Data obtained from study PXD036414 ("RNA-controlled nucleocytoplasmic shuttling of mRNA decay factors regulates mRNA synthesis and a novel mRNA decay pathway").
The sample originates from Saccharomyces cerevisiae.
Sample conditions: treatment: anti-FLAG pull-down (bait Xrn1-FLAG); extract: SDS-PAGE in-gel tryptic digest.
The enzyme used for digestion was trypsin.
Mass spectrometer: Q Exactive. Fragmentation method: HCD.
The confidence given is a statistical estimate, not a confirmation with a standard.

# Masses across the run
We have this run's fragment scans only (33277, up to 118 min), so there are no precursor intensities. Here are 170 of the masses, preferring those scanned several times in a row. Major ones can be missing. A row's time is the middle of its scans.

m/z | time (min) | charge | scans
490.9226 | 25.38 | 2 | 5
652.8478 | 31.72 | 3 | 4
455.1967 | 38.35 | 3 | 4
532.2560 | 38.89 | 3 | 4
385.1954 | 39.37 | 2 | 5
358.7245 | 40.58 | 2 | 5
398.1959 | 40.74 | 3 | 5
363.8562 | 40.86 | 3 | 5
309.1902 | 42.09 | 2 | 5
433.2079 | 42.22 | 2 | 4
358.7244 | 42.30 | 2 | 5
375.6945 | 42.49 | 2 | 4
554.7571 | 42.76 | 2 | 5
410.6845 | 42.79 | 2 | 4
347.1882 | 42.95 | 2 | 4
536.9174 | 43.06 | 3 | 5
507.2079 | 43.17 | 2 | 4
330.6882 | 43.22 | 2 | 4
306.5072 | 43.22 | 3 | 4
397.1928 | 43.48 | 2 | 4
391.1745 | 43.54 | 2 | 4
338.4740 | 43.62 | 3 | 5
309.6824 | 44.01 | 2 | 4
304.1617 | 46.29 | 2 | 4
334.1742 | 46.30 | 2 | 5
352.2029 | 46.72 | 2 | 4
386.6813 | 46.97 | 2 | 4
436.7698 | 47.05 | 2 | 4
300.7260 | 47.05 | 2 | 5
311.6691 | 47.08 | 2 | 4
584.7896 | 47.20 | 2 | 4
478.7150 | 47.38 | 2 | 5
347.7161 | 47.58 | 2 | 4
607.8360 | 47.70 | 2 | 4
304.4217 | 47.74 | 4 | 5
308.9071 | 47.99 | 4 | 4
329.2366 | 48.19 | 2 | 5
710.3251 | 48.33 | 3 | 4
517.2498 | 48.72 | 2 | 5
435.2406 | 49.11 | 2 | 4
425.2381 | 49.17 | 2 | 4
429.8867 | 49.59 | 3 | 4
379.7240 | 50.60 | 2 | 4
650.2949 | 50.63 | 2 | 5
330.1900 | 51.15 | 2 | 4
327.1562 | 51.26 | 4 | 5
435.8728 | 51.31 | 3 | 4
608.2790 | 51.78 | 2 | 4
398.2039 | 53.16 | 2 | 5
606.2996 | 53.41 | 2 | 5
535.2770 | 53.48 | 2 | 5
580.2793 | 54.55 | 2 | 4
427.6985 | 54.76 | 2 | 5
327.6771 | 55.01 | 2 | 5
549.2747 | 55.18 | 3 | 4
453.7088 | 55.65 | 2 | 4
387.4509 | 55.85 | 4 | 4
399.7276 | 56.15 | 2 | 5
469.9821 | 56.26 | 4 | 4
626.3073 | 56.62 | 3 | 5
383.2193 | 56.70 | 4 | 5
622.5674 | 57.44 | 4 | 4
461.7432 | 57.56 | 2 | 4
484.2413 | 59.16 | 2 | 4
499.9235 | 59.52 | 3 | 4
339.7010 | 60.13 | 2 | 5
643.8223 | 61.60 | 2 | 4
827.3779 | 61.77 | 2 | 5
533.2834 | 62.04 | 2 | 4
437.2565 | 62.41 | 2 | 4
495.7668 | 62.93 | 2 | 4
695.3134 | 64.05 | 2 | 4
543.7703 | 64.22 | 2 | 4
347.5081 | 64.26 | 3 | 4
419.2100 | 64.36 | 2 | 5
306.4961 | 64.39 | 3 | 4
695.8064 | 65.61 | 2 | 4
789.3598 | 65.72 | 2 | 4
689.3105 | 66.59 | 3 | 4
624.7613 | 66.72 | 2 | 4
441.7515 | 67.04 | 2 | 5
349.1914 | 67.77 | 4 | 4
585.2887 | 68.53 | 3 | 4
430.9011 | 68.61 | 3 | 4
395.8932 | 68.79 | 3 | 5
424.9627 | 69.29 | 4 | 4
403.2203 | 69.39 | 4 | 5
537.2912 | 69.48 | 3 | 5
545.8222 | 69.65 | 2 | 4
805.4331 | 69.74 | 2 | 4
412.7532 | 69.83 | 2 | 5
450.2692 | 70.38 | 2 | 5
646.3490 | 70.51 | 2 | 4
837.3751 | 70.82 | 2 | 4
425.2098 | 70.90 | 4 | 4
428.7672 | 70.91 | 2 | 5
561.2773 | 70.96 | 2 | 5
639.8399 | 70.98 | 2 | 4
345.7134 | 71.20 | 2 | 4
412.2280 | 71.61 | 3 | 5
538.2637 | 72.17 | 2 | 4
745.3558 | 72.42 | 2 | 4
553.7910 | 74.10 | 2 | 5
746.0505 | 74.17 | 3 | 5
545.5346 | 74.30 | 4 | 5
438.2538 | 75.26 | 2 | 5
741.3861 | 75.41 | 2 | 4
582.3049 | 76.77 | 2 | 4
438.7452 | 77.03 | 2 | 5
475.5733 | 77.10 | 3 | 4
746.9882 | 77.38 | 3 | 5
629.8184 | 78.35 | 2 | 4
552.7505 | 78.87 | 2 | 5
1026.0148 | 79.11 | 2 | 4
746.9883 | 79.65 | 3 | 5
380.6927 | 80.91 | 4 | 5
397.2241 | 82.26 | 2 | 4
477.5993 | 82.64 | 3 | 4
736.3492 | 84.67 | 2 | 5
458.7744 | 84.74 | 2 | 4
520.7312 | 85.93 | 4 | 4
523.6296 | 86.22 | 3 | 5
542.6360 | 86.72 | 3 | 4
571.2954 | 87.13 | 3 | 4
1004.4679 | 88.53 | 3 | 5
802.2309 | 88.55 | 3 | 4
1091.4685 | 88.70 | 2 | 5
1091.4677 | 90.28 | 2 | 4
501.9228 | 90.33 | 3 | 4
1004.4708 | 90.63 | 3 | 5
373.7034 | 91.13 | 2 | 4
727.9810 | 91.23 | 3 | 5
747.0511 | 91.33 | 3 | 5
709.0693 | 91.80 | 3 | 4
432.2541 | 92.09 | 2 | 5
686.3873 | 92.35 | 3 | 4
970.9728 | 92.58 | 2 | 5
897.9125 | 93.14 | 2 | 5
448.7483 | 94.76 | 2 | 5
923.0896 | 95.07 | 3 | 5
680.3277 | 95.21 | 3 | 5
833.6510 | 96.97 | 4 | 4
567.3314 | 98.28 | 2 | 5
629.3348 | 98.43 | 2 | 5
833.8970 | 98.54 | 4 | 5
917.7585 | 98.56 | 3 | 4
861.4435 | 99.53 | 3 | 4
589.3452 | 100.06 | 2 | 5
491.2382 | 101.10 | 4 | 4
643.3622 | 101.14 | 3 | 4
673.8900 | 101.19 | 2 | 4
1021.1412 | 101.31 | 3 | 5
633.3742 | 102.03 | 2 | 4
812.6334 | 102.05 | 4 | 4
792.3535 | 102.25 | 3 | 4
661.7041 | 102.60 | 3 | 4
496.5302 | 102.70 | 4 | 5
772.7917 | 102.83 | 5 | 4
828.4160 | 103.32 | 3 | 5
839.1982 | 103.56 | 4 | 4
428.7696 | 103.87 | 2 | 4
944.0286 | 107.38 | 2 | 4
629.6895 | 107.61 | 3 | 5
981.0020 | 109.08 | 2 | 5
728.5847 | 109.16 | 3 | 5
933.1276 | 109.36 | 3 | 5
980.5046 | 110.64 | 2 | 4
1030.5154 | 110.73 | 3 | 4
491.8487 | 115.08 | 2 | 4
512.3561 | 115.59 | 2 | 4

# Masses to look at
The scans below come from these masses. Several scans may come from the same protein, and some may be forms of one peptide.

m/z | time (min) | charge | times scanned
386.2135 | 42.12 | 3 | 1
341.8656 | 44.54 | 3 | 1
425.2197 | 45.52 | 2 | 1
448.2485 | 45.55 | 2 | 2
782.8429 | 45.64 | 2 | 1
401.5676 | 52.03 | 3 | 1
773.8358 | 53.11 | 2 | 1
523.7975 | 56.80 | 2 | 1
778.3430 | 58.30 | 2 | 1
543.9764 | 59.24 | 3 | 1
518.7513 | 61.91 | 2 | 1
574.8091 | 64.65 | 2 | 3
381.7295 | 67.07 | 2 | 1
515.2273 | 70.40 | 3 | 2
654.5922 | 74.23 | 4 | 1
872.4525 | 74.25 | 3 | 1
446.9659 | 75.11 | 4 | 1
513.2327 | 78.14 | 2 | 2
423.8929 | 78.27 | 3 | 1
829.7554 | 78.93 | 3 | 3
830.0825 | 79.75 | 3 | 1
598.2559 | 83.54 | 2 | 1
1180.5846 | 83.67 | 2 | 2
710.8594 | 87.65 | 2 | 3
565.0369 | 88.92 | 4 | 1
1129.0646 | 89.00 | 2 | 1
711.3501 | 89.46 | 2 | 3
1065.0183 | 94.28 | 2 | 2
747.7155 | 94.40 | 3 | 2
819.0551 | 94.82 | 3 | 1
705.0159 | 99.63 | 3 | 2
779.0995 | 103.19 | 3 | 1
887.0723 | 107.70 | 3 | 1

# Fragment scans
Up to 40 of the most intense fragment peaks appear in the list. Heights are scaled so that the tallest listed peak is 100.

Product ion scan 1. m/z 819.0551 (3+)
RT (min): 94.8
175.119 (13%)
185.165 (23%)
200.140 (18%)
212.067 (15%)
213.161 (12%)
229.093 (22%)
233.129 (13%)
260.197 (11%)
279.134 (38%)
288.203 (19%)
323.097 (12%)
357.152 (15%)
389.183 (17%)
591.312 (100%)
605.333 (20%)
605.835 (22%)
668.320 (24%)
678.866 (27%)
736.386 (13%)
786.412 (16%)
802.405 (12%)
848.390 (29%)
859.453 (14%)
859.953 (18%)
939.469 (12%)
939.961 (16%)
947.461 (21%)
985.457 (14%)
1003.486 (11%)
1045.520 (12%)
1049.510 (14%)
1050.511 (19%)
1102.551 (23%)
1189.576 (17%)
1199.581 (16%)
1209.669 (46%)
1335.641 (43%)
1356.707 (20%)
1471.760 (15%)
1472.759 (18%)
Peak labels: y2 (260.197), y12 (1209.669), y12++ (605.333), y13++ (678.866), y14 (1471.760), y14++ (736.386), y16++ (859.453), y17++ (939.469), y19++ (1049.510), b2 (229.093), b3 (357.152), b2-NH3 (212.067), y12++ M+1 (605.835), y16++ M+1 (859.953), y14 M+1 (1472.759)
Rank 1: NNQGYC[+57.0215]FVDFPSSTHAANALLK as its M+1 isotope
Certainty: 90%
Source protein: Protein NAM8 (NAM8, Q00539)

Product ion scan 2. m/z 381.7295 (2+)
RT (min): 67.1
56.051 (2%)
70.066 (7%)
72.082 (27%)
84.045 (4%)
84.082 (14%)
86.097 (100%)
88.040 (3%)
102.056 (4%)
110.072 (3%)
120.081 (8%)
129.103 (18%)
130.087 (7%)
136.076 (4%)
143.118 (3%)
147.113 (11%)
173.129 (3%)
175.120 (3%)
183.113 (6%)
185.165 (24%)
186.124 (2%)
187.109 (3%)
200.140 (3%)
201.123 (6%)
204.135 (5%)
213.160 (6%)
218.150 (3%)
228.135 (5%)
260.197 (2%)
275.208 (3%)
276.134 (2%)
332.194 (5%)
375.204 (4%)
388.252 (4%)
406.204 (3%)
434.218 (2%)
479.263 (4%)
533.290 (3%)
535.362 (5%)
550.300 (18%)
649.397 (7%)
Peak labels: y1 (147.113), y2 (204.135), y4 (332.194), y5 (479.263), y6 (550.300), b2 (213.160), y1-H2O (129.103), y1-NH3 (130.087), y2-H2O (186.124), y2-NH3 (187.109), a2 (185.165), int(AFG) (276.134), int(VAFG) (375.204), imm. V (72.082), imm. K-NH3 (84.082), imm. L/I (86.097), imm. F (120.081)
Rank 1: IVAFGAGK
Certainty: 99%
Source protein: Elongator complex protein 2 (ELP2, P42935)

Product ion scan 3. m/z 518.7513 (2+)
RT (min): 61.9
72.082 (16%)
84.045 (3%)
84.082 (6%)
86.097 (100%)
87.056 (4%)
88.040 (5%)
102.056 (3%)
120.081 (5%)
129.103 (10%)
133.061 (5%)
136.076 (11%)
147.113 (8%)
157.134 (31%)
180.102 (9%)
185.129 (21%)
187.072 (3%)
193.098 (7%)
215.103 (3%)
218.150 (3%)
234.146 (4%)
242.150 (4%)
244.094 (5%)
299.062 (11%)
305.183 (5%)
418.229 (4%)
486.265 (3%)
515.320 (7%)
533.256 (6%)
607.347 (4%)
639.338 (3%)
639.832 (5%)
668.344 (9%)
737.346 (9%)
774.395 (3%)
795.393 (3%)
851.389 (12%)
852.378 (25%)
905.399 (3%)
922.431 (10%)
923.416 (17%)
Peak labels: y1 (147.113), y2 (218.150), y4 (418.229), y5 (533.256), y7 (737.346), y8 (852.378), y9 (923.416), b2 (185.129), y1-H2O (129.103), y9-H2O (905.399), a2 (157.134), int(AN[+0.9840]) (187.072), int(AN[+0.9840]G) (244.094), imm. E-H2O (84.045), imm. K-NH3 (84.082), imm. L/I (86.097), imm. D (88.040), imm. E (102.056), imm. F (120.081)
Rank 1: IAN[+0.9840]GFDEAAK
Certainty: 99%
Source protein: T-complex protein 1 subunit epsilon (CCT5, P40413)

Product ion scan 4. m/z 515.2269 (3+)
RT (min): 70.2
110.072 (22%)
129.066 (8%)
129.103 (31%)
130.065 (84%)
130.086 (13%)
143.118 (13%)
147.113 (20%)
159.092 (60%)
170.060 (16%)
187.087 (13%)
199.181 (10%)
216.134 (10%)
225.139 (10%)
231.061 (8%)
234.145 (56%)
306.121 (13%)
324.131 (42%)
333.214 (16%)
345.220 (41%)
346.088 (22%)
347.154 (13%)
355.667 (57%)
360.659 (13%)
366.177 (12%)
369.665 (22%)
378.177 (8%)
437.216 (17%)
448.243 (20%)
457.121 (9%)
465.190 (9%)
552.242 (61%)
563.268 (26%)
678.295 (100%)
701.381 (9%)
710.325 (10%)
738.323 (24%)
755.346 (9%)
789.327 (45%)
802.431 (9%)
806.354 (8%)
Peak labels: y1 (147.113), y2 (234.145), y3 (333.214), y4 (448.243), y5 (563.268), y6 (678.295), y7 (806.354), b3 (324.131), b4 (437.216), b5 (552.242), b6 (738.323), b6++ (369.665), y1-H2O (129.103), y1-NH3 (130.086), y2-H2O (216.134), y7-NH3 (789.327), b3-H2O (306.121), b6-H2O++ (360.659), a6 (710.325), int(DD) (231.061), int(DDD) (346.088), int(HID) (366.177), imm. H (110.072), imm. W (159.092)
Rank 1: GEHIDWQDDDVSK
Certainty: 99%
Source protein: Enhancer of mRNA-decapping protein 3 (EDC3, P39998)

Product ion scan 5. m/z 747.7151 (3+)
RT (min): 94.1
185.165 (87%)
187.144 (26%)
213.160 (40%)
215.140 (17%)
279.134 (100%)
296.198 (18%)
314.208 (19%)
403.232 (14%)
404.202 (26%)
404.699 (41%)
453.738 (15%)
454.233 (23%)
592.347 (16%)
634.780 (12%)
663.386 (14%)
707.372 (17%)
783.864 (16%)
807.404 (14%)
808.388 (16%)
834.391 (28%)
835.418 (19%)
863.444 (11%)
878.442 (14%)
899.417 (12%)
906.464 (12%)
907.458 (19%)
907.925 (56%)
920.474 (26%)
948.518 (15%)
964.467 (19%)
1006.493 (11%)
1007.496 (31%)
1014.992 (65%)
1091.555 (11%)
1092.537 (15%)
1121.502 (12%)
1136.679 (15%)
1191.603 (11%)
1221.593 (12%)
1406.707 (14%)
Peak labels: y5 (592.347), y6 (707.372), y8 (948.518), y10 (1191.603), y13++ (783.864), y14++ (834.391), y15++ (907.925), y16++ (964.467), y17++ (1014.992), b2 (213.160), b3 (314.208), b12 (1406.707), y15-NH3++ (899.417), b3-H2O (296.198), a2 (185.165), int(IT-CO) (187.144), int(IT) (215.140)
Rank 1: VITLFTC[+57.0215]SQNELQDSMVKK
Certainty: 99%
Source protein: Enhancer of mRNA-decapping protein 3 (EDC3, P39998)

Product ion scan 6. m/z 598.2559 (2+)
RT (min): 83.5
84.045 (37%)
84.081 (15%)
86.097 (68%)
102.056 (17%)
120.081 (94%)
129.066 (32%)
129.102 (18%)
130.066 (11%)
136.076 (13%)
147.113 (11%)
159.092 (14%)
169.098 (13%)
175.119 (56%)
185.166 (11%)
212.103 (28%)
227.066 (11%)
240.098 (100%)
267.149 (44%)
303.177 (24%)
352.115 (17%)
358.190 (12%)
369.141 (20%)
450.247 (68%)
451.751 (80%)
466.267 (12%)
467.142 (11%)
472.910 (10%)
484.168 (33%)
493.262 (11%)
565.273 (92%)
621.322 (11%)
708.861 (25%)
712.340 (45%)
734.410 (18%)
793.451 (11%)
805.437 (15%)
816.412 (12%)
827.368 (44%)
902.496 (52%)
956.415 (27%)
Peak labels: y1 (175.119), y2 (303.177), y3 (450.247), y4 (565.273), y5 (712.340), y6 (827.368), y7 (956.415), b2 (240.098), b3 (369.141), b4 (484.168), b3-NH3 (352.115), b4-NH3 (467.142), a1 (84.045), a2 (212.103), imm. E (102.056), imm. F (120.081)
Rank 1: [-17.0265]-QQEDFDFQR
Certainty: 99%
Source protein: Enhancer of mRNA-decapping protein 3 (EDC3, P39998)

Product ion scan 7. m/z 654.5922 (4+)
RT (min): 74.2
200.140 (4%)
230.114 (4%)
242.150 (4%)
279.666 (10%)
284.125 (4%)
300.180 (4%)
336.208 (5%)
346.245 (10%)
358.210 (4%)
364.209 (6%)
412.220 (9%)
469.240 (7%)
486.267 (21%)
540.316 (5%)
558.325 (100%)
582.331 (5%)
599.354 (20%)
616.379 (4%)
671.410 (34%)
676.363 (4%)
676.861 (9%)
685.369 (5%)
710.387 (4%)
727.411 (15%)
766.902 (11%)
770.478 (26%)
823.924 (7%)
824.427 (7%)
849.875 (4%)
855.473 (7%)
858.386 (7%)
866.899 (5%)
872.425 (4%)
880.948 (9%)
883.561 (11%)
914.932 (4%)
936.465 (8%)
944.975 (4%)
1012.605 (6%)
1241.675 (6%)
Peak labels: y3 (346.245), y5 (558.325), y5++ (279.666), y6 (671.410), y6++ (336.208), y7 (770.478), y8 (883.561), y9 (1012.605), y11 (1241.675), y12++ (685.369), y13++ (766.902), y14++ (823.924), y15++ (880.948), y16++ (944.975), b3 (358.210), b4 (486.267), b5 (599.354), b5++ (300.180), b6 (727.411), b6++ (364.209), b7 (855.473), b14++ (866.899), y5-H2O (540.316), y12-H2O++ (676.363), y12-NH3++ (676.861), y15-NH3++ (872.425), y16-NH3++ (936.465), b4-NH3 (469.240), b5-NH3 (582.331), b6-NH3 (710.387), b14-NH3++ (858.386), b15-NH3++ (914.932), int(AK) (200.140), int(QT) (230.114), int(QL) (242.150), int(PDA) (284.125), int(PDAK) (412.220), y14++ M+1 (824.427)
Rank 1: KQTQLQQNNYQNDELVIPDAKK
Certainty: 99%
Source protein: Enhancer of mRNA-decapping protein 3 (EDC3, P39998)

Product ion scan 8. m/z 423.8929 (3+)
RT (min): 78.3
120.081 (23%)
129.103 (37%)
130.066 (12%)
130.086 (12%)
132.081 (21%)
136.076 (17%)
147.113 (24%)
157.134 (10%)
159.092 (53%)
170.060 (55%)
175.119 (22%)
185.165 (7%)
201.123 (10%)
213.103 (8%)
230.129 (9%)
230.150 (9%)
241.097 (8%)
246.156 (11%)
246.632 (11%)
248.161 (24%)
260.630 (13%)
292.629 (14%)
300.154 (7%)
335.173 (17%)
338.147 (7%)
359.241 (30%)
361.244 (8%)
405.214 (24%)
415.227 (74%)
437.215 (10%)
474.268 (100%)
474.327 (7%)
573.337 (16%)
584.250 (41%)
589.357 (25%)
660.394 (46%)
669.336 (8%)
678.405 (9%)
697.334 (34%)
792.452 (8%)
Peak labels: y1 (175.119), y2 (246.156), y3 (359.241), y4 (474.268), y5 (573.337), b3 (338.147), b4 (437.215), b5 (584.250), b5++ (292.629), b6 (697.334), a6 (669.336), int(DLA) (300.154)
Rank 1: AEHVM[+15.9949]LVDLAR
Certainty: 99%
Source protein: Anthranilate synthase component 1 (TRP2, P00899)

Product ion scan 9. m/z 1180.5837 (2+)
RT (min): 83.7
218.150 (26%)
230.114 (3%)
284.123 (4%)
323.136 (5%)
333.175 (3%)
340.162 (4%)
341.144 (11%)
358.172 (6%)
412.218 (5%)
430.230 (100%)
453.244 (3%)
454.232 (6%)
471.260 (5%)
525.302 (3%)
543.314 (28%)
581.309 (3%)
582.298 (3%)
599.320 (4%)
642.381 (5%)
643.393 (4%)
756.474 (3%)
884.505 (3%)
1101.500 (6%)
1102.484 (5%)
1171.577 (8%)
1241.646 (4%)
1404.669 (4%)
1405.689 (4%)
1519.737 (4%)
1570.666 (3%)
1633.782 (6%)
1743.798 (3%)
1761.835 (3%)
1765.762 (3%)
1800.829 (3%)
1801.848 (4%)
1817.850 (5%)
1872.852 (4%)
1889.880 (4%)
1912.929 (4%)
Peak labels: y2 (218.150), y3 (333.175), y4 (430.230), y5 (543.314), y6 (642.381), y8 (884.505), y11 (1241.646), y13 (1519.737), y14 (1633.782), y15 (1761.835), y16 (1889.880), b2 (230.114), b3 (358.172), b4 (471.260), b5 (599.320), b15 (1817.850), y4-H2O (412.218), y5-H2O (525.302), y15-H2O (1743.798), y16-NH3 (1872.852), b3-H2O (340.162), b3-NH3 (341.144), b4-H2O (453.244), b4-NH3 (454.232), b5-H2O (581.309), b5-NH3 (582.298), b9-H2O (1101.500), b9-NH3 (1102.484), b15-NH3 (1800.829), b16-H2O (1912.929), p-H2O++ (1171.577), int(PDA) (284.123)
Rank 1: QTQLQQNN[+0.9840]YQNDELVIPDAK
Certainty: 30%
Alternative assignments: QTQLQQNNYQN[+0.9840]DELVIPDAK, probability 20%; QTQLQQNNYQ[+0.9840]NDELVIPDAK, probability 10%; QTQLQQN[+0.9840]NYQNDELVIPDAK, probability 5%
The site of the modification is ambiguous.
Source protein: Enhancer of mRNA-decapping protein 3 (EDC3, P39998), if the peptide is right

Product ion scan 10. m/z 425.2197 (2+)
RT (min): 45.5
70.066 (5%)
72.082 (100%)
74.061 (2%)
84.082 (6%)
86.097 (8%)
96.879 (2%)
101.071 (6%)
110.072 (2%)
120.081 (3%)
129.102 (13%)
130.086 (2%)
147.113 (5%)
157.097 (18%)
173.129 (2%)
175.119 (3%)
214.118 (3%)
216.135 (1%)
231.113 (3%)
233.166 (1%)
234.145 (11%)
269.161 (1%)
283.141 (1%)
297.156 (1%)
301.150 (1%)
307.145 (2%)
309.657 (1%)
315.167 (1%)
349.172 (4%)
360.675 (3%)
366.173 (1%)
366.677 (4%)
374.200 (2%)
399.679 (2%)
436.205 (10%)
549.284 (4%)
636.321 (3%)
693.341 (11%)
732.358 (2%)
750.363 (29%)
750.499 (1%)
Peak labels: y1 (147.113), y2 (234.145), y3 (349.172), y4 (436.205), y5 (549.284), y6 (636.321), y7 (693.341), y8 (750.363), b2 (157.097), b3 (214.118), b4 (301.150), y1-NH3 (130.086), y2-H2O (216.135), y6-H2O++ (309.657), y8-H2O (732.358), y8-H2O++ (366.677), b4-H2O (283.141), a2 (129.102), int(GGSI) (315.167), imm. V (72.082), imm. K-NH3 (84.082), imm. L/I (86.097)
Rank 1: VGGSISDSK
Certainty: 99%
Source protein: T-complex protein 1 subunit epsilon (CCT5, P40413)

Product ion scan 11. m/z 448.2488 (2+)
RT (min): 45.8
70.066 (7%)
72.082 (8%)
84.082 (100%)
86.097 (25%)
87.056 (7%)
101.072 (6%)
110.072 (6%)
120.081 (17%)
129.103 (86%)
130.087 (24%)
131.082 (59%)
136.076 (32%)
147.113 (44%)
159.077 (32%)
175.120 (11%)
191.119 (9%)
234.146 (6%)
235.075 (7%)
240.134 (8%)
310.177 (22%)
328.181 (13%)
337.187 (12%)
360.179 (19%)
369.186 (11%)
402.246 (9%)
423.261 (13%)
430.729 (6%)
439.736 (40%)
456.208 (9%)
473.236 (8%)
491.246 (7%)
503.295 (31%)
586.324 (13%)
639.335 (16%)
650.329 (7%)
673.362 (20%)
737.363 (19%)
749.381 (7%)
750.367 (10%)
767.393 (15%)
Peak labels: y1 (147.113), y2 (310.177), y3 (423.261), y5 (639.335), y6 (767.393), b4 (473.236), b5 (586.324), b6 (749.381), y1-H2O (129.103), y1-NH3 (130.087), y6-NH3 (750.367), b2-NH3 (240.134), b4-NH3 (456.208), p-NH3++ (439.736), imm. K-NH3 (84.082), imm. L/I (86.097), imm. Q (101.072), imm. Y (136.076)
Rank 1: KQTDIYK
Certainty: 99%
Source protein: Enhancer of mRNA-decapping protein 3 (EDC3, P39998)

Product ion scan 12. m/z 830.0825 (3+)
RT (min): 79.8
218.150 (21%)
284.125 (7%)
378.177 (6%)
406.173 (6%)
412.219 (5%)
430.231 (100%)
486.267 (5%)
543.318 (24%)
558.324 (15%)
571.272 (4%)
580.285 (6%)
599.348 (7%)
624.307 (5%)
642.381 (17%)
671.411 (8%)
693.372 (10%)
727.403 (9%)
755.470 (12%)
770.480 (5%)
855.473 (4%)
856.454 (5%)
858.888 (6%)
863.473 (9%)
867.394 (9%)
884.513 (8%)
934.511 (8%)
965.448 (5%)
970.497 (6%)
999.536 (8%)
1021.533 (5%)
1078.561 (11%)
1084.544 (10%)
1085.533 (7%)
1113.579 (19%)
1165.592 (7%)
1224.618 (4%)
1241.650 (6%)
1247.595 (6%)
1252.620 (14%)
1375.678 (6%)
Against scan 7, this peptide measures about 127.11 Da lighter. The peaks in common include scan 7's b4, b5, b6 and b7.
Peak labels: y2 (218.150), y4 (430.231), y5 (543.318), y6 (642.381), y7 (755.470), y8 (884.513), y9 (999.536), y10 (1113.579), y11 (1241.650), b4 (486.267), b5 (599.348), b6 (727.403), b7 (855.473), b8 (970.497), b9 (1084.544), b10 (1247.595), b10++ (624.307), b11 (1375.678), b14++ (867.394), y4-H2O (412.219), y11-NH3 (1224.618), b14-NH3++ (858.888), int(PDA) (284.125), int(NYQ) (406.173)
Rank 1: KQTQLQQN[+0.9840]NYQNDELVIPDAK
Certainty: 60%
Alternative assignments: KQTQLQQ[+0.9840]NNYQNDELVIPDAK, probability 30%
The site of the modification is ambiguous.
Source protein: Enhancer of mRNA-decapping protein 3 (EDC3, P39998)

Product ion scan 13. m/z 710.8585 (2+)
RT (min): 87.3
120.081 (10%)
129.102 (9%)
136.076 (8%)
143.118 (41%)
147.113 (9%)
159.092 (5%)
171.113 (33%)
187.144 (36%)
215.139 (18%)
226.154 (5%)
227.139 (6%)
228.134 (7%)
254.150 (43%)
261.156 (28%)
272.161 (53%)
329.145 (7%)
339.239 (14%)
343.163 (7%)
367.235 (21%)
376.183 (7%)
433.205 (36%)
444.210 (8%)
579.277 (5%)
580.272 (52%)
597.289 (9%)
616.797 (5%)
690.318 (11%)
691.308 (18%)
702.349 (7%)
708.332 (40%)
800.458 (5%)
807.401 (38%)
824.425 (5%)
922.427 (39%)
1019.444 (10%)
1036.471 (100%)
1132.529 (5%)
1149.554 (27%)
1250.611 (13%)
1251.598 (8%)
Peak labels: y1 (147.113), y3 (261.156), y4 (376.183), y5 (433.205), y6 (580.272), y7 (708.332), y8 (807.401), y9 (922.427), y10 (1036.471), y11 (1149.554), y12 (1250.611), b2 (171.113), b3 (272.161), y1-H2O (129.102), y7-H2O (690.318), y7-NH3 (691.308), y10-NH3 (1019.444), y11-NH3 (1132.529), y12-H2O++ (616.797), b3-H2O (254.150), b4-H2O (367.235), b6-NH3 (597.289), a2 (143.118), p-NH3++ (702.349), int(LT-CO) (187.144), int(LT) (215.139), int(LN) (228.134), int(NDV) (329.145), int(LND) (343.163), int(TLND) (444.210), imm. F (120.081)
Rank 1: GLTLNDVQFGDGGK
Certainty: 99%
Source protein: Enhancer of mRNA-decapping protein 3 (EDC3, P39998)

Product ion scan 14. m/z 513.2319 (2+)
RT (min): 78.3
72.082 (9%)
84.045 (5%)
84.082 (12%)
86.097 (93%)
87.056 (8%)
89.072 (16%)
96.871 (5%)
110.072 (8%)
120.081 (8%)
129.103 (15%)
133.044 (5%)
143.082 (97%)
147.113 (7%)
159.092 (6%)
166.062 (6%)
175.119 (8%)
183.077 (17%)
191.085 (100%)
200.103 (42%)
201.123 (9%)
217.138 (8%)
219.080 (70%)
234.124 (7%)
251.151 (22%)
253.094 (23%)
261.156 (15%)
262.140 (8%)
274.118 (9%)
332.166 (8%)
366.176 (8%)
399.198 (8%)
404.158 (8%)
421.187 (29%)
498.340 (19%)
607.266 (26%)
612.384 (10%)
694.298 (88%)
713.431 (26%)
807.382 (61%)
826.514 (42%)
Peak labels: y1 (147.113), y2 (261.156), y3 (421.187), y4 (607.266), y5 (694.298), y6 (807.382), b2 (219.080), b3 (332.166), y1-H2O (129.103), y3-NH3 (404.158), a2 (191.085), int(IS) (201.123), int(SW) (274.118), imm. K-NH3 (84.082), imm. L/I (86.097), imm. N (87.056), imm. C(cam) (133.044), imm. W (159.092)
Rank 1: SMISWC[+57.0215]NK
Certainty: 99%
Source protein: Enhancer of mRNA-decapping protein 3 (EDC3, P39998)

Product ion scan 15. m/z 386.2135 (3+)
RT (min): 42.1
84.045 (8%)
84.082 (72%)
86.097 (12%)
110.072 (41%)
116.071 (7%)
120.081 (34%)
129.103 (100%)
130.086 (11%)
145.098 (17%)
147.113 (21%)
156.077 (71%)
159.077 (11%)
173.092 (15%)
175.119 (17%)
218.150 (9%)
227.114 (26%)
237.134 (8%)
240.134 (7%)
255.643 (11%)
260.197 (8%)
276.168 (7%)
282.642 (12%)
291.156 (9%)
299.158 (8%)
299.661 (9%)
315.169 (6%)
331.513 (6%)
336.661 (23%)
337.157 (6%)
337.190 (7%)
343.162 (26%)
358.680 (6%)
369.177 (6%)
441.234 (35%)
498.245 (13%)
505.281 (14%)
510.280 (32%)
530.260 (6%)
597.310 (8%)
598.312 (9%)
Peak labels: y1 (175.119), y4 (510.280), y4++ (255.643), y8++ (505.281), y8+++ (337.190), b2 (276.168), b7++ (441.234), imm. E-H2O (84.045), imm. K-NH3 (84.082), imm. H (110.072), imm. F (120.081)
Rank 1: FKNEKPHTR
Certainty: 99%
Source protein: Elongator complex protein 2 (ELP2, P42935)

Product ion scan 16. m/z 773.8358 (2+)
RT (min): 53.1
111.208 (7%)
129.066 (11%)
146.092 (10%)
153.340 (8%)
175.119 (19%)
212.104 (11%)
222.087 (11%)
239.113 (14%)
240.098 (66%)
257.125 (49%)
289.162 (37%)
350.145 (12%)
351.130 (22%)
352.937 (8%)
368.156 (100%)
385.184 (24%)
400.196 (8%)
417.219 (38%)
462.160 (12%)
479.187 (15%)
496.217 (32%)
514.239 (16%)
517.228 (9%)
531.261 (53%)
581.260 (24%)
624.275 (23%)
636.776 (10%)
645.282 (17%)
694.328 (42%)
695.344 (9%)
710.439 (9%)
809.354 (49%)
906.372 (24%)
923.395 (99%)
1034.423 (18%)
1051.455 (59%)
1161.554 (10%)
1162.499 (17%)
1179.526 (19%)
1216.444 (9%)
Peak labels: y1 (175.119), y2 (289.162), y3 (417.219), y4 (531.261), y5 (694.328), y6 (809.354), y7 (923.395), y8 (1051.455), y9 (1179.526), b2 (240.098), b3 (368.156), b4 (496.217), b5 (624.275), y3-NH3 (400.196), y4-NH3 (514.239), y7-NH3 (906.372), y8-NH3 (1034.423), y8-H2O++ (517.228), y9-NH3 (1162.499), y9-H2O++ (581.260), y10-H2O++ (645.282), b2-H2O (222.087), b3-H2O (350.145), b3-NH3 (351.130), b4-NH3 (479.187), a2 (212.104), int(QQ) (257.125), int(QQQ) (385.184)
Rank 1: [-17.0265]-QQQQQNDYNQNR
Certainty: 99%
Source protein: Enhancer of mRNA-decapping protein 3 (EDC3, P39998)

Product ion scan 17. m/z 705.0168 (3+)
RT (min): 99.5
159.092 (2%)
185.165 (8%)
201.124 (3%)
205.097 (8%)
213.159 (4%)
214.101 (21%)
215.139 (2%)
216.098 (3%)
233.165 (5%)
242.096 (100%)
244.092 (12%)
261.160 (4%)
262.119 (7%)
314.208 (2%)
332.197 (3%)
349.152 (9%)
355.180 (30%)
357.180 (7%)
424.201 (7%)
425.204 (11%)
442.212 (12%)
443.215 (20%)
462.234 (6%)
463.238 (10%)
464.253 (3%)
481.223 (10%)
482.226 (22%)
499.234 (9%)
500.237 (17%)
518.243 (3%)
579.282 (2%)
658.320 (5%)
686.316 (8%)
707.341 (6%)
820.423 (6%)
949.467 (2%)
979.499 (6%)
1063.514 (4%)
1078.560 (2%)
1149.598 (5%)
Against scan 5, the neutral mass is about 128.09 Da lighter. Shared peaks include that scan's b2 and b3. Shifted by that mass: that scan's y5 to 464.253 (y4 here), y6 to 579.282 (y5 here), y8 to 820.423 (y7 here), y10 to 1063.514 (y9 here).
Peak labels: y4 (464.253), y5 (579.282), y6 (707.341), y7 (820.423), y8 (949.467), y9 (1063.514), b2 (213.159), b3 (314.208), a2 (185.165)
Rank 1: VITLFTC[+57.0215]SQNELQDSMVK
Certainty: 90%
Source protein: Enhancer of mRNA-decapping protein 3 (EDC3, P39998)

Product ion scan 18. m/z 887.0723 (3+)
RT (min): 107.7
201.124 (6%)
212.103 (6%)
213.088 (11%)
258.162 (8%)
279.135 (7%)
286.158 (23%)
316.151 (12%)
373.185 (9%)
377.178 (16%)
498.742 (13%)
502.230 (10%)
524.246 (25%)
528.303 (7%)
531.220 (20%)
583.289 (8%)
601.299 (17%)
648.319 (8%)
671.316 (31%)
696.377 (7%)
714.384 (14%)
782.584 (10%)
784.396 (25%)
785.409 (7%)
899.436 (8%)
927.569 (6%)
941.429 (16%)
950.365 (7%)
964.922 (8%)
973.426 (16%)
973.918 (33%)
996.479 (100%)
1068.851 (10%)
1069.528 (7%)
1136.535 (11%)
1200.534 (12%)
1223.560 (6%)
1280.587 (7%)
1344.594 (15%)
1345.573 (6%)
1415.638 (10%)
Peak labels: y3 (377.178), y4 (524.246), y5 (671.316), y6 (784.396), y7 (899.436), y8 (996.479), y8++ (498.742), y10 (1200.534), y12 (1344.594), y13 (1415.638), y18++ (973.426), y23++ (1280.587), b2 (286.158), b3 (373.185), b5 (601.299), b6 (714.384), y10-CH4SO (1136.535), y18-CH4SO++ (941.429), y18-NH3++ (964.922), b5-H2O (583.289), b6-H2O (696.377), a2 (258.162), int(SL) (201.124), int(PN) (212.103), int(PD) (213.088), int(SLD) (316.151), int(WSLD) (502.230), int(PNGFD) (531.220)
Rank 1: VWSLDIPNGFDAGSGM[+15.9949]PDIFFSDR
Certainty: 90%
Source protein: Enhancer of mRNA-decapping protein 3 (EDC3, P39998)

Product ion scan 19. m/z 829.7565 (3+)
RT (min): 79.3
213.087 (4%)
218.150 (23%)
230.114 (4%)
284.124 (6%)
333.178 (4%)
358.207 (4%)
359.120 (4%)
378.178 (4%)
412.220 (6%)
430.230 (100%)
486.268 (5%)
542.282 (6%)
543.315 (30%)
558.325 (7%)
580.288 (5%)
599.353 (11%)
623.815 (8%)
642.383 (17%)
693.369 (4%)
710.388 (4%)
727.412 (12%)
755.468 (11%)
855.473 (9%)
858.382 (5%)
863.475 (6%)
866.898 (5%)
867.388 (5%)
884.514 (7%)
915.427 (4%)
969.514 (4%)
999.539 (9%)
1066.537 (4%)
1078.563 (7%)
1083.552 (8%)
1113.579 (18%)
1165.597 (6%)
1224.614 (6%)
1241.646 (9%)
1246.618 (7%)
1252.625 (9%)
Compared with scan 7, the neutral mass is about 128.09 Da lighter. The peaks in common include scan 7's b3, b4, b5, b6, b7 and b14++. Shifted by that mass: that scan's y3 to 218.150 (y2 here), y5 to 430.230 (y4 here), y6 to 543.315 (y5 here), y7 to 642.383 (y6 here), y8 to 755.468 (y7 here).
Peak labels: y2 (218.150), y3 (333.178), y4 (430.230), y5 (543.315), y6 (642.383), y7 (755.468), y8 (884.514), y9 (999.539), y10 (1113.579), y11 (1241.646), b3 (358.207), b4 (486.268), b5 (599.353), b6 (727.412), b7 (855.473), b8 (969.514), b9 (1083.552), b9++ (542.282), b10 (1246.618), b10++ (623.815), b14++ (866.898), y4-H2O (412.220), y11-NH3 (1224.614), b6-NH3 (710.388), b9-NH3 (1066.537), b14-NH3++ (858.382), int(PD) (213.087), int(QT) (230.114), int(PDA) (284.124), int(NDE) (359.120)
Rank 1: KQTQLQQNNYQNDELVIPDAK
Certainty: 99%
Source protein: Enhancer of mRNA-decapping protein 3 (EDC3, P39998)

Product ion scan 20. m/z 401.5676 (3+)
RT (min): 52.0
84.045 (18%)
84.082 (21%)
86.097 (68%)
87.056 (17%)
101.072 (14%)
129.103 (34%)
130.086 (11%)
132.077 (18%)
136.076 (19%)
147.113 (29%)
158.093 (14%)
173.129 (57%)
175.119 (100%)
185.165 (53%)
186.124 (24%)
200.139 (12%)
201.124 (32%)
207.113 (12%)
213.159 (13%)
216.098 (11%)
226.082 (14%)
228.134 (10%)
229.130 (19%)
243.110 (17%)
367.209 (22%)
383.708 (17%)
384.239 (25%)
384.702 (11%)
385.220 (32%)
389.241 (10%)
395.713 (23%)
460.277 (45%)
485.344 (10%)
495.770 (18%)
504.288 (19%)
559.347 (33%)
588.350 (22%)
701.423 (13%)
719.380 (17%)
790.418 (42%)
Peak labels: y1 (175.119), y4 (504.288), y6 (719.380), y7 (790.418), y7++ (395.713), y9++ (495.770), b2 (213.159), y1-NH3 (158.093), a2 (185.165), imm. Q-NH3 (84.045), imm. L/I (86.097), imm. Q (101.072)
Rank 1: VLTVASQSGK[+57.0215]R
Certainty: 70%
Source protein: Enhancer of mRNA-decapping protein 3 (EDC3, P39998), if the peptide is right

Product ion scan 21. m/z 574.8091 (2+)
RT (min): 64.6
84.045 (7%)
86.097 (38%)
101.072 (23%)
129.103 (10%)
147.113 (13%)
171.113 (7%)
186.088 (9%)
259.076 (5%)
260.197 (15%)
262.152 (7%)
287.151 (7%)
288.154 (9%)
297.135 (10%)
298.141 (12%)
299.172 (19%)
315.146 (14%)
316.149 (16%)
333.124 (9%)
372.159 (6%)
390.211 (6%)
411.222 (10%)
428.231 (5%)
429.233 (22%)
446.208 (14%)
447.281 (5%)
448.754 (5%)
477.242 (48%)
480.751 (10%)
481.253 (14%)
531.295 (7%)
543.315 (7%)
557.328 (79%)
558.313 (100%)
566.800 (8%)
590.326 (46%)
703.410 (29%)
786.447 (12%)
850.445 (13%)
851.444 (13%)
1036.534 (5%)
Peak labels: y2 (262.152), y3 (390.211), y4 (477.242), y5 (590.326), y6 (703.410), y7 (850.445), b2 (171.113), b3 (299.172), b4 (446.208), y5-NH3++ (287.151), y7-CH4SO (786.447), y8-H2O++ (480.751), int(GQM[+15.9949]) (333.124), imm. Q-NH3 (84.045), imm. L/I (86.097), imm. Q (101.072), y7 M+1 (851.444)
Rank 1: LGQM[+15.9949]IISQSR
Certainty: 99%
Source protein: Enhancer of mRNA-decapping protein 3 (EDC3, P39998)

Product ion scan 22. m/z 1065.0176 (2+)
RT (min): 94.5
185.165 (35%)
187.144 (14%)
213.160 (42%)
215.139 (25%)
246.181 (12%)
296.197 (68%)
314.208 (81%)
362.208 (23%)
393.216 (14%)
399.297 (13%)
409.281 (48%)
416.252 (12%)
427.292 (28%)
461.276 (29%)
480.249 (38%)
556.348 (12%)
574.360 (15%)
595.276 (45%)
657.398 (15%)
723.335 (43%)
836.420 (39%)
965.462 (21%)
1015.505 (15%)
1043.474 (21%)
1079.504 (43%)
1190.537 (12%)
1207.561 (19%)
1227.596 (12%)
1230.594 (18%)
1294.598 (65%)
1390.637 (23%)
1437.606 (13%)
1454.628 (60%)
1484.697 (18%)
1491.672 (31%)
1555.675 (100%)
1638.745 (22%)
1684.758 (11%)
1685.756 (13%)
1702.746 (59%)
Compared with scan 17, the neutral mass is about 15.99 Da heavier. Recurring here: that scan's b2 and b3. Shifted by that mass: that scan's y4 to 480.249, y5 to 595.276, y6 to 723.335, y7 to 836.420, y8 to 965.462.
Peak labels: y2 (246.181), y3 (393.216), y4 (480.249), y5 (595.276), y6 (723.335), y7 (836.420), y8 (965.462), y9 (1079.504), y10 (1207.561), y11 (1294.598), y12 (1454.628), y13 (1555.675), y14 (1702.746), b2 (213.160), b3 (314.208), b4 (427.292), b5 (574.360), y4-CH4SO (416.252), y9-CH4SO (1015.505), y10-NH3 (1190.537), y11-CH4SO (1230.594), y12-NH3 (1437.606), y13-CH4SO (1491.672), y14-CH4SO (1638.745), b3-H2O (296.197), b4-H2O (409.281), b5-H2O (556.348), b6-H2O (657.398), a2 (185.165), a4 (399.297), int(IT-CO) (187.144), int(IT) (215.139), int(TLF) (362.208)
Rank 1: VITLFTC[+57.0215]SQNELQDSM[+15.9949]VK
Certainty: 99%
Source protein: Enhancer of mRNA-decapping protein 3 (EDC3, P39998)

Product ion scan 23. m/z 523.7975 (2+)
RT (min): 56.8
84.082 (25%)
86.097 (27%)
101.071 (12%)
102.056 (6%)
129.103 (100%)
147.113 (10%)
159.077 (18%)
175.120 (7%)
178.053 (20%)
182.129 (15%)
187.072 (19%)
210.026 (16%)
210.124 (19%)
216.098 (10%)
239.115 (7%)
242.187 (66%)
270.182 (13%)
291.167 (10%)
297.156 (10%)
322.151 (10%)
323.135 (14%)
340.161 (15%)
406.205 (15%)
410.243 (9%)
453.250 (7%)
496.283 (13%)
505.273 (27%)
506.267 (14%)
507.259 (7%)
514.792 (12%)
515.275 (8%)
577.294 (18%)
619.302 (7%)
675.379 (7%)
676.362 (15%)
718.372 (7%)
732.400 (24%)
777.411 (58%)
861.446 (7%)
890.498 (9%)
Peak labels: y1 (147.113), y3 (291.167), y6 (577.294), y7 (676.362), y8 (777.411), y9 (890.498), b2 (270.182), a1 (129.103), a2 (242.187), p-H2O++ (514.792), int(AS) (159.077), int(SQ) (216.098), imm. K-NH3 (84.082), imm. L/I (86.097), imm. Q (101.071)
Rank 1: [+57.0215]-VLTVASQSGK
Certainty: 85%
Source protein: Enhancer of mRNA-decapping protein 3 (EDC3, P39998)

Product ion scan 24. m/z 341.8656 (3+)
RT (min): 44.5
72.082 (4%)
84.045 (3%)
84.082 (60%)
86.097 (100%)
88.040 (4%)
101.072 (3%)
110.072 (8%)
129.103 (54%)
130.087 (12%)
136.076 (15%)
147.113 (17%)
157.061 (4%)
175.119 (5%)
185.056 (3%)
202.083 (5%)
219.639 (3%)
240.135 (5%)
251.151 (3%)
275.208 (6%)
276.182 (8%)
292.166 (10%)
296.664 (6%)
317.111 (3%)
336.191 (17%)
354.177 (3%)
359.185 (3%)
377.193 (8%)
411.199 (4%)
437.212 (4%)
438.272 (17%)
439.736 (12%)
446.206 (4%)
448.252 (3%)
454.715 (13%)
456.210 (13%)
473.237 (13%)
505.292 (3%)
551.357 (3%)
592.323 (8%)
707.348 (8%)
Against scan 11, this peptide measures about 128.09 Da heavier. Shared peaks include scan 11's b4 and y1. Moved by the same mass: that scan's y2 to 438.272 (y3 here), y3 to 551.357 (y4 here).
Peak labels: y1 (147.113), y2 (275.208), y3 (438.272), y3++ (219.639), y4 (551.357), y4++ (276.182), y7++ (448.252), b4 (473.237), y1-H2O (129.103), y1-NH3 (130.087), y7-NH3++ (439.736), b2-NH3 (240.135), b4-NH3 (456.210), p-NH3+++ (336.191), int(YK) (292.166), imm. Q-NH3 (84.045), imm. K-NH3 (84.082), imm. L/I (86.097), imm. D (88.040), imm. Q (101.072), imm. Y (136.076)
Rank 1: KQTDIYKK
Certainty: 99%
Source protein: Enhancer of mRNA-decapping protein 3 (EDC3, P39998)

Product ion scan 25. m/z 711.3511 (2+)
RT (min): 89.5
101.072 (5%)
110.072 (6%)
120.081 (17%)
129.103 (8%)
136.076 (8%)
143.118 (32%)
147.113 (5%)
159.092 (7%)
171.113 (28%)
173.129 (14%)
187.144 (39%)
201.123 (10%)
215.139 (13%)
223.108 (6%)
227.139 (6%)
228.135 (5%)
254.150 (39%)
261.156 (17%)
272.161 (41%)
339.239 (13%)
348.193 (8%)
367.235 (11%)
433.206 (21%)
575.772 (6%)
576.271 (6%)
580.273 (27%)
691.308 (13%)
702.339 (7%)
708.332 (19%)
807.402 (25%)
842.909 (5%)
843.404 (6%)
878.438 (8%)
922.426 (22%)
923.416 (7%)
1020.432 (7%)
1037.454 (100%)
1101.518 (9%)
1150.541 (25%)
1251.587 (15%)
Compared with scan 13, the neutral mass is about 0.99 Da heavier. The peaks in common include that scan's b3, y1, y3, y5, y6, y7, y8 and y9. Moved by the same mass: scan 13's y10 to 1037.454, y11 to 1150.541, y12 to 1251.587.
Peak labels: y1 (147.113), y3 (261.156), y5 (433.206), y6 (580.273), y7 (708.332), y8 (807.402), y9 (922.426), y10 (1037.454), y11 (1150.541), y11++ (575.772), y12 (1251.587), b2 (171.113), b3 (272.161), y1-H2O (129.103), y7-NH3 (691.308), y10-NH3 (1020.432), b3-H2O (254.150), b4-H2O (367.235), a2 (143.118), p-H2O++ (702.339), int(LT-CO) (187.144), int(LT) (215.139), int(VQ) (228.135), imm. Q (101.072), imm. F (120.081), y11++ M+1 (576.271)
Rank 1: GLTLN[+0.9840]DVQFGDGGK
Certainty: 98%
Source protein: Enhancer of mRNA-decapping protein 3 (EDC3, P39998)

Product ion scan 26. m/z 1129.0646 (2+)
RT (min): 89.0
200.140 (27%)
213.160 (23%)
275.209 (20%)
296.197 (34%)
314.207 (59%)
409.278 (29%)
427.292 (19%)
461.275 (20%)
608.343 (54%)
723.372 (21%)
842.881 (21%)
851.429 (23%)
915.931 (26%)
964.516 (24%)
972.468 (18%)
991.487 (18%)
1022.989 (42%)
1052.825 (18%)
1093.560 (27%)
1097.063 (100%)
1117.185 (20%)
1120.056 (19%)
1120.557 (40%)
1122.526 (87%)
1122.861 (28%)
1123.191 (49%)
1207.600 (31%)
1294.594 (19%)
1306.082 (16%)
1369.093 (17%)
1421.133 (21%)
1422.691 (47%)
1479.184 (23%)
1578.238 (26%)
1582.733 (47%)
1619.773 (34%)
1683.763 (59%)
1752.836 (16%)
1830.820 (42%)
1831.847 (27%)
Relative to scan 5, this peptide measures about 15.99 Da heavier. The peaks in common include that scan's b2 and b3. Moved by the same mass, divided by the ion's charge: scan 5's y5 to 608.343, y6 to 723.372, y8 to 964.516, y10 to 1207.600, y15++ to 915.931.
Peak labels: y2 (275.209), y5 (608.343), y6 (723.372), y7 (851.429), y8 (964.516), y9 (1093.560), y10 (1207.600), y12 (1422.691), y13 (1582.733), y14 (1683.763), y15 (1830.820), y15++ (915.931), y16++ (972.468), y17++ (1022.989), b2 (213.160), b3 (314.207), b4 (427.292), y14-CH4SO (1619.773), b3-H2O (296.197), b4-H2O (409.278), p-CH4SO++ (1097.063), p-H2O++ (1120.056), p-NH3++ (1120.557)
Rank 1: VITLFTC[+57.0215]SQNELQDSM[+15.9949]VKK
Certainty: 99%
Source protein: Enhancer of mRNA-decapping protein 3 (EDC3, P39998)

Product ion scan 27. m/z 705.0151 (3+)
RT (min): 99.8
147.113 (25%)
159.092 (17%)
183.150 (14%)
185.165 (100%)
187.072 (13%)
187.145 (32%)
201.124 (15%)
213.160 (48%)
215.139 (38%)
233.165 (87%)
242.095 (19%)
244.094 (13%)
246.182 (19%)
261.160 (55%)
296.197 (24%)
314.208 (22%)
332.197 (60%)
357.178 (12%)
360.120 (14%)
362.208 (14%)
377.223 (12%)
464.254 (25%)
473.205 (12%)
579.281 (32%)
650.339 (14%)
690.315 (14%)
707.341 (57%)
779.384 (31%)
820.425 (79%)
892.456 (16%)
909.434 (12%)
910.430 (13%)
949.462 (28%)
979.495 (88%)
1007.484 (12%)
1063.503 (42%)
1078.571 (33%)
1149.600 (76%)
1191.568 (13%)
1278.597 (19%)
Same precursor as scan 17 and at about the same time. Recurring here: that scan's b2, b3, y4, y5, y6, y7, y8 and y9.
Peak labels: y1 (147.113), y2 (246.182), y3 (377.223), y4 (464.254), y5 (579.281), y6 (707.341), y7 (820.425), y8 (949.462), y9 (1063.503), y10 (1191.568), y11 (1278.597), y17++ (1007.484), b2 (213.160), b3 (314.208), y6-NH3 (690.315), b3-H2O (296.197), a2 (185.165), int(IT-CO) (187.145), int(IT) (215.139), int(LF-CO) (233.165), int(NE) (244.094), int(LF) (261.160), int(NEL) (357.178), int(TLF) (362.208)
Rank 1: VITLFTC[+57.0215]SQNELQDSMVK
Certainty: 99%
Source protein: Enhancer of mRNA-decapping protein 3 (EDC3, P39998)

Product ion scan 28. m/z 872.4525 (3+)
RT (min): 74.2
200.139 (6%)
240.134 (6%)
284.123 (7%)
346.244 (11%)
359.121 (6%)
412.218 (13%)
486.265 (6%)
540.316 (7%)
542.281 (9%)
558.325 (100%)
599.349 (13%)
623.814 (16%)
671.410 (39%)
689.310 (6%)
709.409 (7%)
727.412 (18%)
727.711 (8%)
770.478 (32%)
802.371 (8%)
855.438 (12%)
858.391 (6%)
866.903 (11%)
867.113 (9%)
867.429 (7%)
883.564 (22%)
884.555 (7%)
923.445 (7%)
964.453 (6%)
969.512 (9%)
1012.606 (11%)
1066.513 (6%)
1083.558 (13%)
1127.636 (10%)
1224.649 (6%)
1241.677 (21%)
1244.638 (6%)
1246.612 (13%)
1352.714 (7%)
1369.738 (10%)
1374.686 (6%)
The same neutral mass as scan 7, in a different charge state and at about the same time. Recurring here: scan 7's b14++, y3, y5, y6, y7, y8, y9 and y11.
Peak labels: y3 (346.244), y5 (558.325), y6 (671.410), y7 (770.478), y8 (883.564), y9 (1012.606), y10 (1127.636), y11 (1241.677), y12 (1369.738), b4 (486.265), b5 (599.349), b6 (727.412), b8 (969.512), b9 (1083.558), b9++ (542.281), b10 (1246.612), b10++ (623.814), b11 (1374.686), b13++ (802.371), b14++ (866.903), b15++ (923.445), y5-H2O (540.316), y11-NH3 (1224.649), y12-NH3 (1352.714), b2-NH3 (240.134), b6-H2O (709.409), b14-NH3++ (858.391), b16-NH3++ (964.453), int(AK) (200.139), int(PDA) (284.123), int(NDE) (359.121), int(PDAK) (412.218)
Rank 1: KQTQLQQNNYQNDELVIPDAKK
Certainty: 99%
Source protein: Enhancer of mRNA-decapping protein 3 (EDC3, P39998)

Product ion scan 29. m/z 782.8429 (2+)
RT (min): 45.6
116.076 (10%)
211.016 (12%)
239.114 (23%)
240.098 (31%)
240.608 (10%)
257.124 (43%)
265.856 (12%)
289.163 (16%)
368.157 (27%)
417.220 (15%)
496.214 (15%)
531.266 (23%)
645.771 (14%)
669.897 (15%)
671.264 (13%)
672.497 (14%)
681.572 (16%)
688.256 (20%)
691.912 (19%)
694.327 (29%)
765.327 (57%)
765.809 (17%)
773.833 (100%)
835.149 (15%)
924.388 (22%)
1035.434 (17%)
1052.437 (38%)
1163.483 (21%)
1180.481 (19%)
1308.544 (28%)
Relative to scan 16, this peptide measures about 18.01 Da heavier. The peaks in common include that scan's y2, y3, y4 and y5.
Peak labels: y2 (289.163), y3 (417.220), y4 (531.266), y5 (694.327), y7 (924.388), y8 (1052.437), y9 (1180.481), y10 (1308.544), b2 (257.124), y9-NH3 (1163.483), y10-H2O++ (645.771), b2-H2O (239.114), b2-NH3 (240.098), b3-NH3 (368.157), b4-NH3 (496.214), p-H2O++ (773.833)
Rank 1: QQQQQN[+0.9840]DYNQNR
Certainty: 90%
Source protein: Enhancer of mRNA-decapping protein 3 (EDC3, P39998)

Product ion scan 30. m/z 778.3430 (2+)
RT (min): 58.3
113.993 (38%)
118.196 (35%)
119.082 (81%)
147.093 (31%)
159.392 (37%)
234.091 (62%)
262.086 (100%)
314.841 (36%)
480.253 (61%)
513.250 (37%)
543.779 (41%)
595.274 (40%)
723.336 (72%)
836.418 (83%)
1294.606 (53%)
Relative to scan 22, this peptide measures about 573.35 Da lighter. Recurring here: that scan's y4, y5, y6, y7 and y11.
Peak labels: y4 (480.253), y5 (595.274), y6 (723.336), y7 (836.418), y11 (1294.606), b2 (262.086), a2 (234.091)
Rank 1: TC[+57.0215]SQNELQDSM[+15.9949]VK
Certainty: 90%
Source protein: Enhancer of mRNA-decapping protein 3 (EDC3, P39998)

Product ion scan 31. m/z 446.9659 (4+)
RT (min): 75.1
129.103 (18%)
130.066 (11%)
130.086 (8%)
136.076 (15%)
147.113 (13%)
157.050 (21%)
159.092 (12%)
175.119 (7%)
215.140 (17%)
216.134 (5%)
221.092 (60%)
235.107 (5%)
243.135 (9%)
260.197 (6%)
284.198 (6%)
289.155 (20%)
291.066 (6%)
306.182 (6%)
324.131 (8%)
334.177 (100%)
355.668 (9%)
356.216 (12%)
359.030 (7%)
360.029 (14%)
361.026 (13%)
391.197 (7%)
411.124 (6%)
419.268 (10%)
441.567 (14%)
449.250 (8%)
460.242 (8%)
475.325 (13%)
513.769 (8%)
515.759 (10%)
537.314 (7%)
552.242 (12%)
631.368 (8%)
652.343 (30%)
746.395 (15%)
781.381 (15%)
Compared with scan 4, the neutral mass is about 241.18 Da heavier. The peaks in common include scan 4's b3, b5 and y1. Moved by the same mass: scan 4's y2 to 475.325 (y4 here).
Peak labels: y1 (147.113), y2 (260.197), y4 (475.325), y8++ (460.242), b3 (324.131), b5 (552.242), y1-H2O (129.103), y1-NH3 (130.086), y9-NH3++ (515.759), imm. W (159.092)
Rank 1: GEHIDWQDDDVSKIK
Certainty: 90%
Source protein: Enhancer of mRNA-decapping protein 3 (EDC3, P39998)

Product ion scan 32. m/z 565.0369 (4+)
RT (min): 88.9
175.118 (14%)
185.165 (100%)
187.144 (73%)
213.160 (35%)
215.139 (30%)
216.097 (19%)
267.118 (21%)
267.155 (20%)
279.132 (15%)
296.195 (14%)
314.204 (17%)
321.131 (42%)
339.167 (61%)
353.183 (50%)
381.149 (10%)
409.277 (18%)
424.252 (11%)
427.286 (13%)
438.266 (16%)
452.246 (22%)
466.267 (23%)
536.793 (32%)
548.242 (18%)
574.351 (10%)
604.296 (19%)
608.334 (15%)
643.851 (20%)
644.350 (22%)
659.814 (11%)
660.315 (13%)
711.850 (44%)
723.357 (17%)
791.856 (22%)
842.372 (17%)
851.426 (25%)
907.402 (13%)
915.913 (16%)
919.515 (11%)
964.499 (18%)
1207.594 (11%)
Same neutral mass as scan 26, at another charge and at about the same time. Shared peaks include scan 26's b3, b4, y5, y6, y7, y8, y10 and y15++.
Peak labels: y5 (608.334), y6 (723.357), y7 (851.426), y8 (964.499), y10 (1207.594), y10++ (604.296), y12++ (711.850), y13++ (791.856), y14++ (842.372), y15++ (915.913), b2 (213.160), b3 (314.204), b4 (427.286), b5 (574.351), y6-H2O++ (353.183), y11-NH3++ (659.814), y15-NH3++ (907.402), b3-H2O (296.195), b4-H2O (409.277), a2 (185.165), int(SQ) (216.097), y11-NH3++ M+1 (660.315)
Rank 1: VITLFTC[+57.0215]SQNELQDSM[+15.9949]VKK
Certainty: 99%
Source protein: Enhancer of mRNA-decapping protein 3 (EDC3, P39998)

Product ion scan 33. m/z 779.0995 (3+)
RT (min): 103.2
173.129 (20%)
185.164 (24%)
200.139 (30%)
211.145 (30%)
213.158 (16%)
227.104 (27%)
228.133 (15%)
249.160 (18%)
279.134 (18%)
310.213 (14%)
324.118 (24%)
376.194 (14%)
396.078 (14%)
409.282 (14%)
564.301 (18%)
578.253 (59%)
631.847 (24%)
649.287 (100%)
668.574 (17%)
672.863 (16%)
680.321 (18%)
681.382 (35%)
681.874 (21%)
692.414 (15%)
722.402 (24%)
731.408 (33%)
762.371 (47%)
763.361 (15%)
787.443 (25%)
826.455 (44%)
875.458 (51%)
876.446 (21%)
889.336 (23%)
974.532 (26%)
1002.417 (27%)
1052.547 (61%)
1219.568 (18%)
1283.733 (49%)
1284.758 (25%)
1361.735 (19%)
Peak labels: y3 (376.194), y5 (578.253), y6 (649.287), y7 (762.371), y8 (875.458), y9 (974.532), y12 (1283.733), b7 (826.455), b9 (1052.547), b11++ (631.847), b12 (1361.735), b12++ (681.382), b14++ (787.443), b12-NH3++ (672.863), b13-NH3++ (722.402), int(LV-CO) (185.164), int(PL) (211.145), int(LV) (213.158), int(PE) (227.104), int(PLV) (310.213), int(PLVV) (409.282)
Rank 1: LRLQNSNPEPLVVILASDSNR
Certainty: 90%
Source protein: Enhancer of mRNA-decapping protein 3 (EDC3, P39998)

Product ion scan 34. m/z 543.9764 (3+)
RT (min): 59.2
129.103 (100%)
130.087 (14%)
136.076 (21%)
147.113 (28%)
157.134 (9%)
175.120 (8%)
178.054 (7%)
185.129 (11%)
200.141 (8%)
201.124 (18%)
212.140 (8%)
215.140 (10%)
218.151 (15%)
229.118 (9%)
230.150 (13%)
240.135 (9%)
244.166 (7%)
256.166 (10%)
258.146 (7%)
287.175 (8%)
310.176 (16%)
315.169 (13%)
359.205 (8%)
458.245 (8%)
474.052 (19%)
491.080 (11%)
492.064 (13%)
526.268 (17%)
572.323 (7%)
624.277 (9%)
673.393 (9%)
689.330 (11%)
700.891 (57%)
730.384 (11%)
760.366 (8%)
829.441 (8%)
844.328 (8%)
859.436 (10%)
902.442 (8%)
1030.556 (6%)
Peak labels: y1 (147.113), y2 (218.151), y6 (673.393), y9 (1030.556), y10++ (572.323), y13++ (700.891), b2 (230.150), b3 (287.175), b8 (829.441), y1-H2O (129.103), y1-NH3 (130.087), y2-H2O (200.141), y2-NH3 (201.124), b2-H2O (212.140), int(GTV-H2O) (240.135), int(GTV) (258.146)
Rank 1: TKGTVINDKDQVLAK
Certainty: 99%
Source protein: Enhancer of mRNA-decapping protein 3 (EDC3, P39998)

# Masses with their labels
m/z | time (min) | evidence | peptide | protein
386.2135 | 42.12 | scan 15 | FKNEKPHTR | ELP2
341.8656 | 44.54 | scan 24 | KQTDIYKK | EDC3
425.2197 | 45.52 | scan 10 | VGGSISDSK | CCT5
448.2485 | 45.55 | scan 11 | KQTDIYK | EDC3
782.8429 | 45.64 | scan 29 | QQQQQN[+0.9840]DYNQNR | EDC3
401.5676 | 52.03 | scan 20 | VLTVASQSGK[+57.0215]R (uncertain) | EDC3, if the peptide is right
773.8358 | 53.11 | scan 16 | [-17.0265]-QQQQQNDYNQNR | EDC3
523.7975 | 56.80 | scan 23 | [+57.0215]-VLTVASQSGK | EDC3
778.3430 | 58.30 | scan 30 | TC[+57.0215]SQNELQDSM[+15.9949]VK | EDC3
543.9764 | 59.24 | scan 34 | TKGTVINDKDQVLAK | EDC3
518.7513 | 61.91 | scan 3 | IAN[+0.9840]GFDEAAK | CCT5
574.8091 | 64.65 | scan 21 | LGQM[+15.9949]IISQSR | EDC3
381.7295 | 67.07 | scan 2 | IVAFGAGK | ELP2
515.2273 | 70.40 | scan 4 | GEHIDWQDDDVSK | EDC3
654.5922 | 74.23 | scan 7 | KQTQLQQNNYQNDELVIPDAKK | EDC3
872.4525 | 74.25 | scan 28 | KQTQLQQNNYQNDELVIPDAKK | EDC3
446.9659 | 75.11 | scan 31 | GEHIDWQDDDVSKIK | EDC3
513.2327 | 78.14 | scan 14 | SMISWC[+57.0215]NK | EDC3
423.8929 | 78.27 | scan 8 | AEHVM[+15.9949]LVDLAR | TRP2
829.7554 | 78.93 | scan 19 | KQTQLQQNNYQNDELVIPDAK | EDC3
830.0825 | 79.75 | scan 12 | KQTQLQQN[+0.9840]NYQNDELVIPDAK (site uncertain) | EDC3
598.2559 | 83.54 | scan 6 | [-17.0265]-QQEDFDFQR | EDC3
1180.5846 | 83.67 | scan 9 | QTQLQQNN[+0.9840]YQNDELVIPDAK (only a guess) | EDC3, if the peptide is right
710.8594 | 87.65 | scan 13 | GLTLNDVQFGDGGK | EDC3
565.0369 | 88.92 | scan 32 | VITLFTC[+57.0215]SQNELQDSM[+15.9949]VKK | EDC3
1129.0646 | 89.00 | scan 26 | VITLFTC[+57.0215]SQNELQDSM[+15.9949]VKK | EDC3
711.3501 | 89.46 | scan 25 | GLTLN[+0.9840]DVQFGDGGK | EDC3
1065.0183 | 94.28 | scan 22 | VITLFTC[+57.0215]SQNELQDSM[+15.9949]VK | EDC3
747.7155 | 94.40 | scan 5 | VITLFTC[+57.0215]SQNELQDSMVKK | EDC3
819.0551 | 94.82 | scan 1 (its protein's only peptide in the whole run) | NNQGYC[+57.0215]FVDFPSSTHAANALLK as its M+1 isotope | NAM8 (rests on one peptide)
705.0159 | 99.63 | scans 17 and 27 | VITLFTC[+57.0215]SQNELQDSMVK | EDC3
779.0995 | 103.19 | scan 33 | LRLQNSNPEPLVVILASDSNR | EDC3
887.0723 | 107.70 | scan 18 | VWSLDIPNGFDAGSGM[+15.9949]PDIFFSDR | EDC3

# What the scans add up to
- Scans 2 and 15: 2 peptides of Elongator complex protein 2 (ELP2, P42935). These scans cover residues 29-36 and 646-654 of its 788 residues.
- Scans 3 and 10: 2 peptides of T-complex protein 1 subunit epsilon (CCT5, P40413). These scans cover residues 146-155 and 230-238 of its 562 residues.
- Scans 4, 5, 6, 7, 11, 12, 13, 14, 16, 17, 18, 19, 21, 22, 23, 24, 25, 26, 27, 28, 29, 30, 31, 32, 33 and 34: 18 peptides of Enhancer of mRNA-decapping protein 3 (EDC3, P39998). These scans cover residues 30-43, 59-68, 74-109, 141-162, 234-258, 330-350, 370-395, 448-455 and 462-485 of its 551 residues. Scans 9 and 20 may belong here too.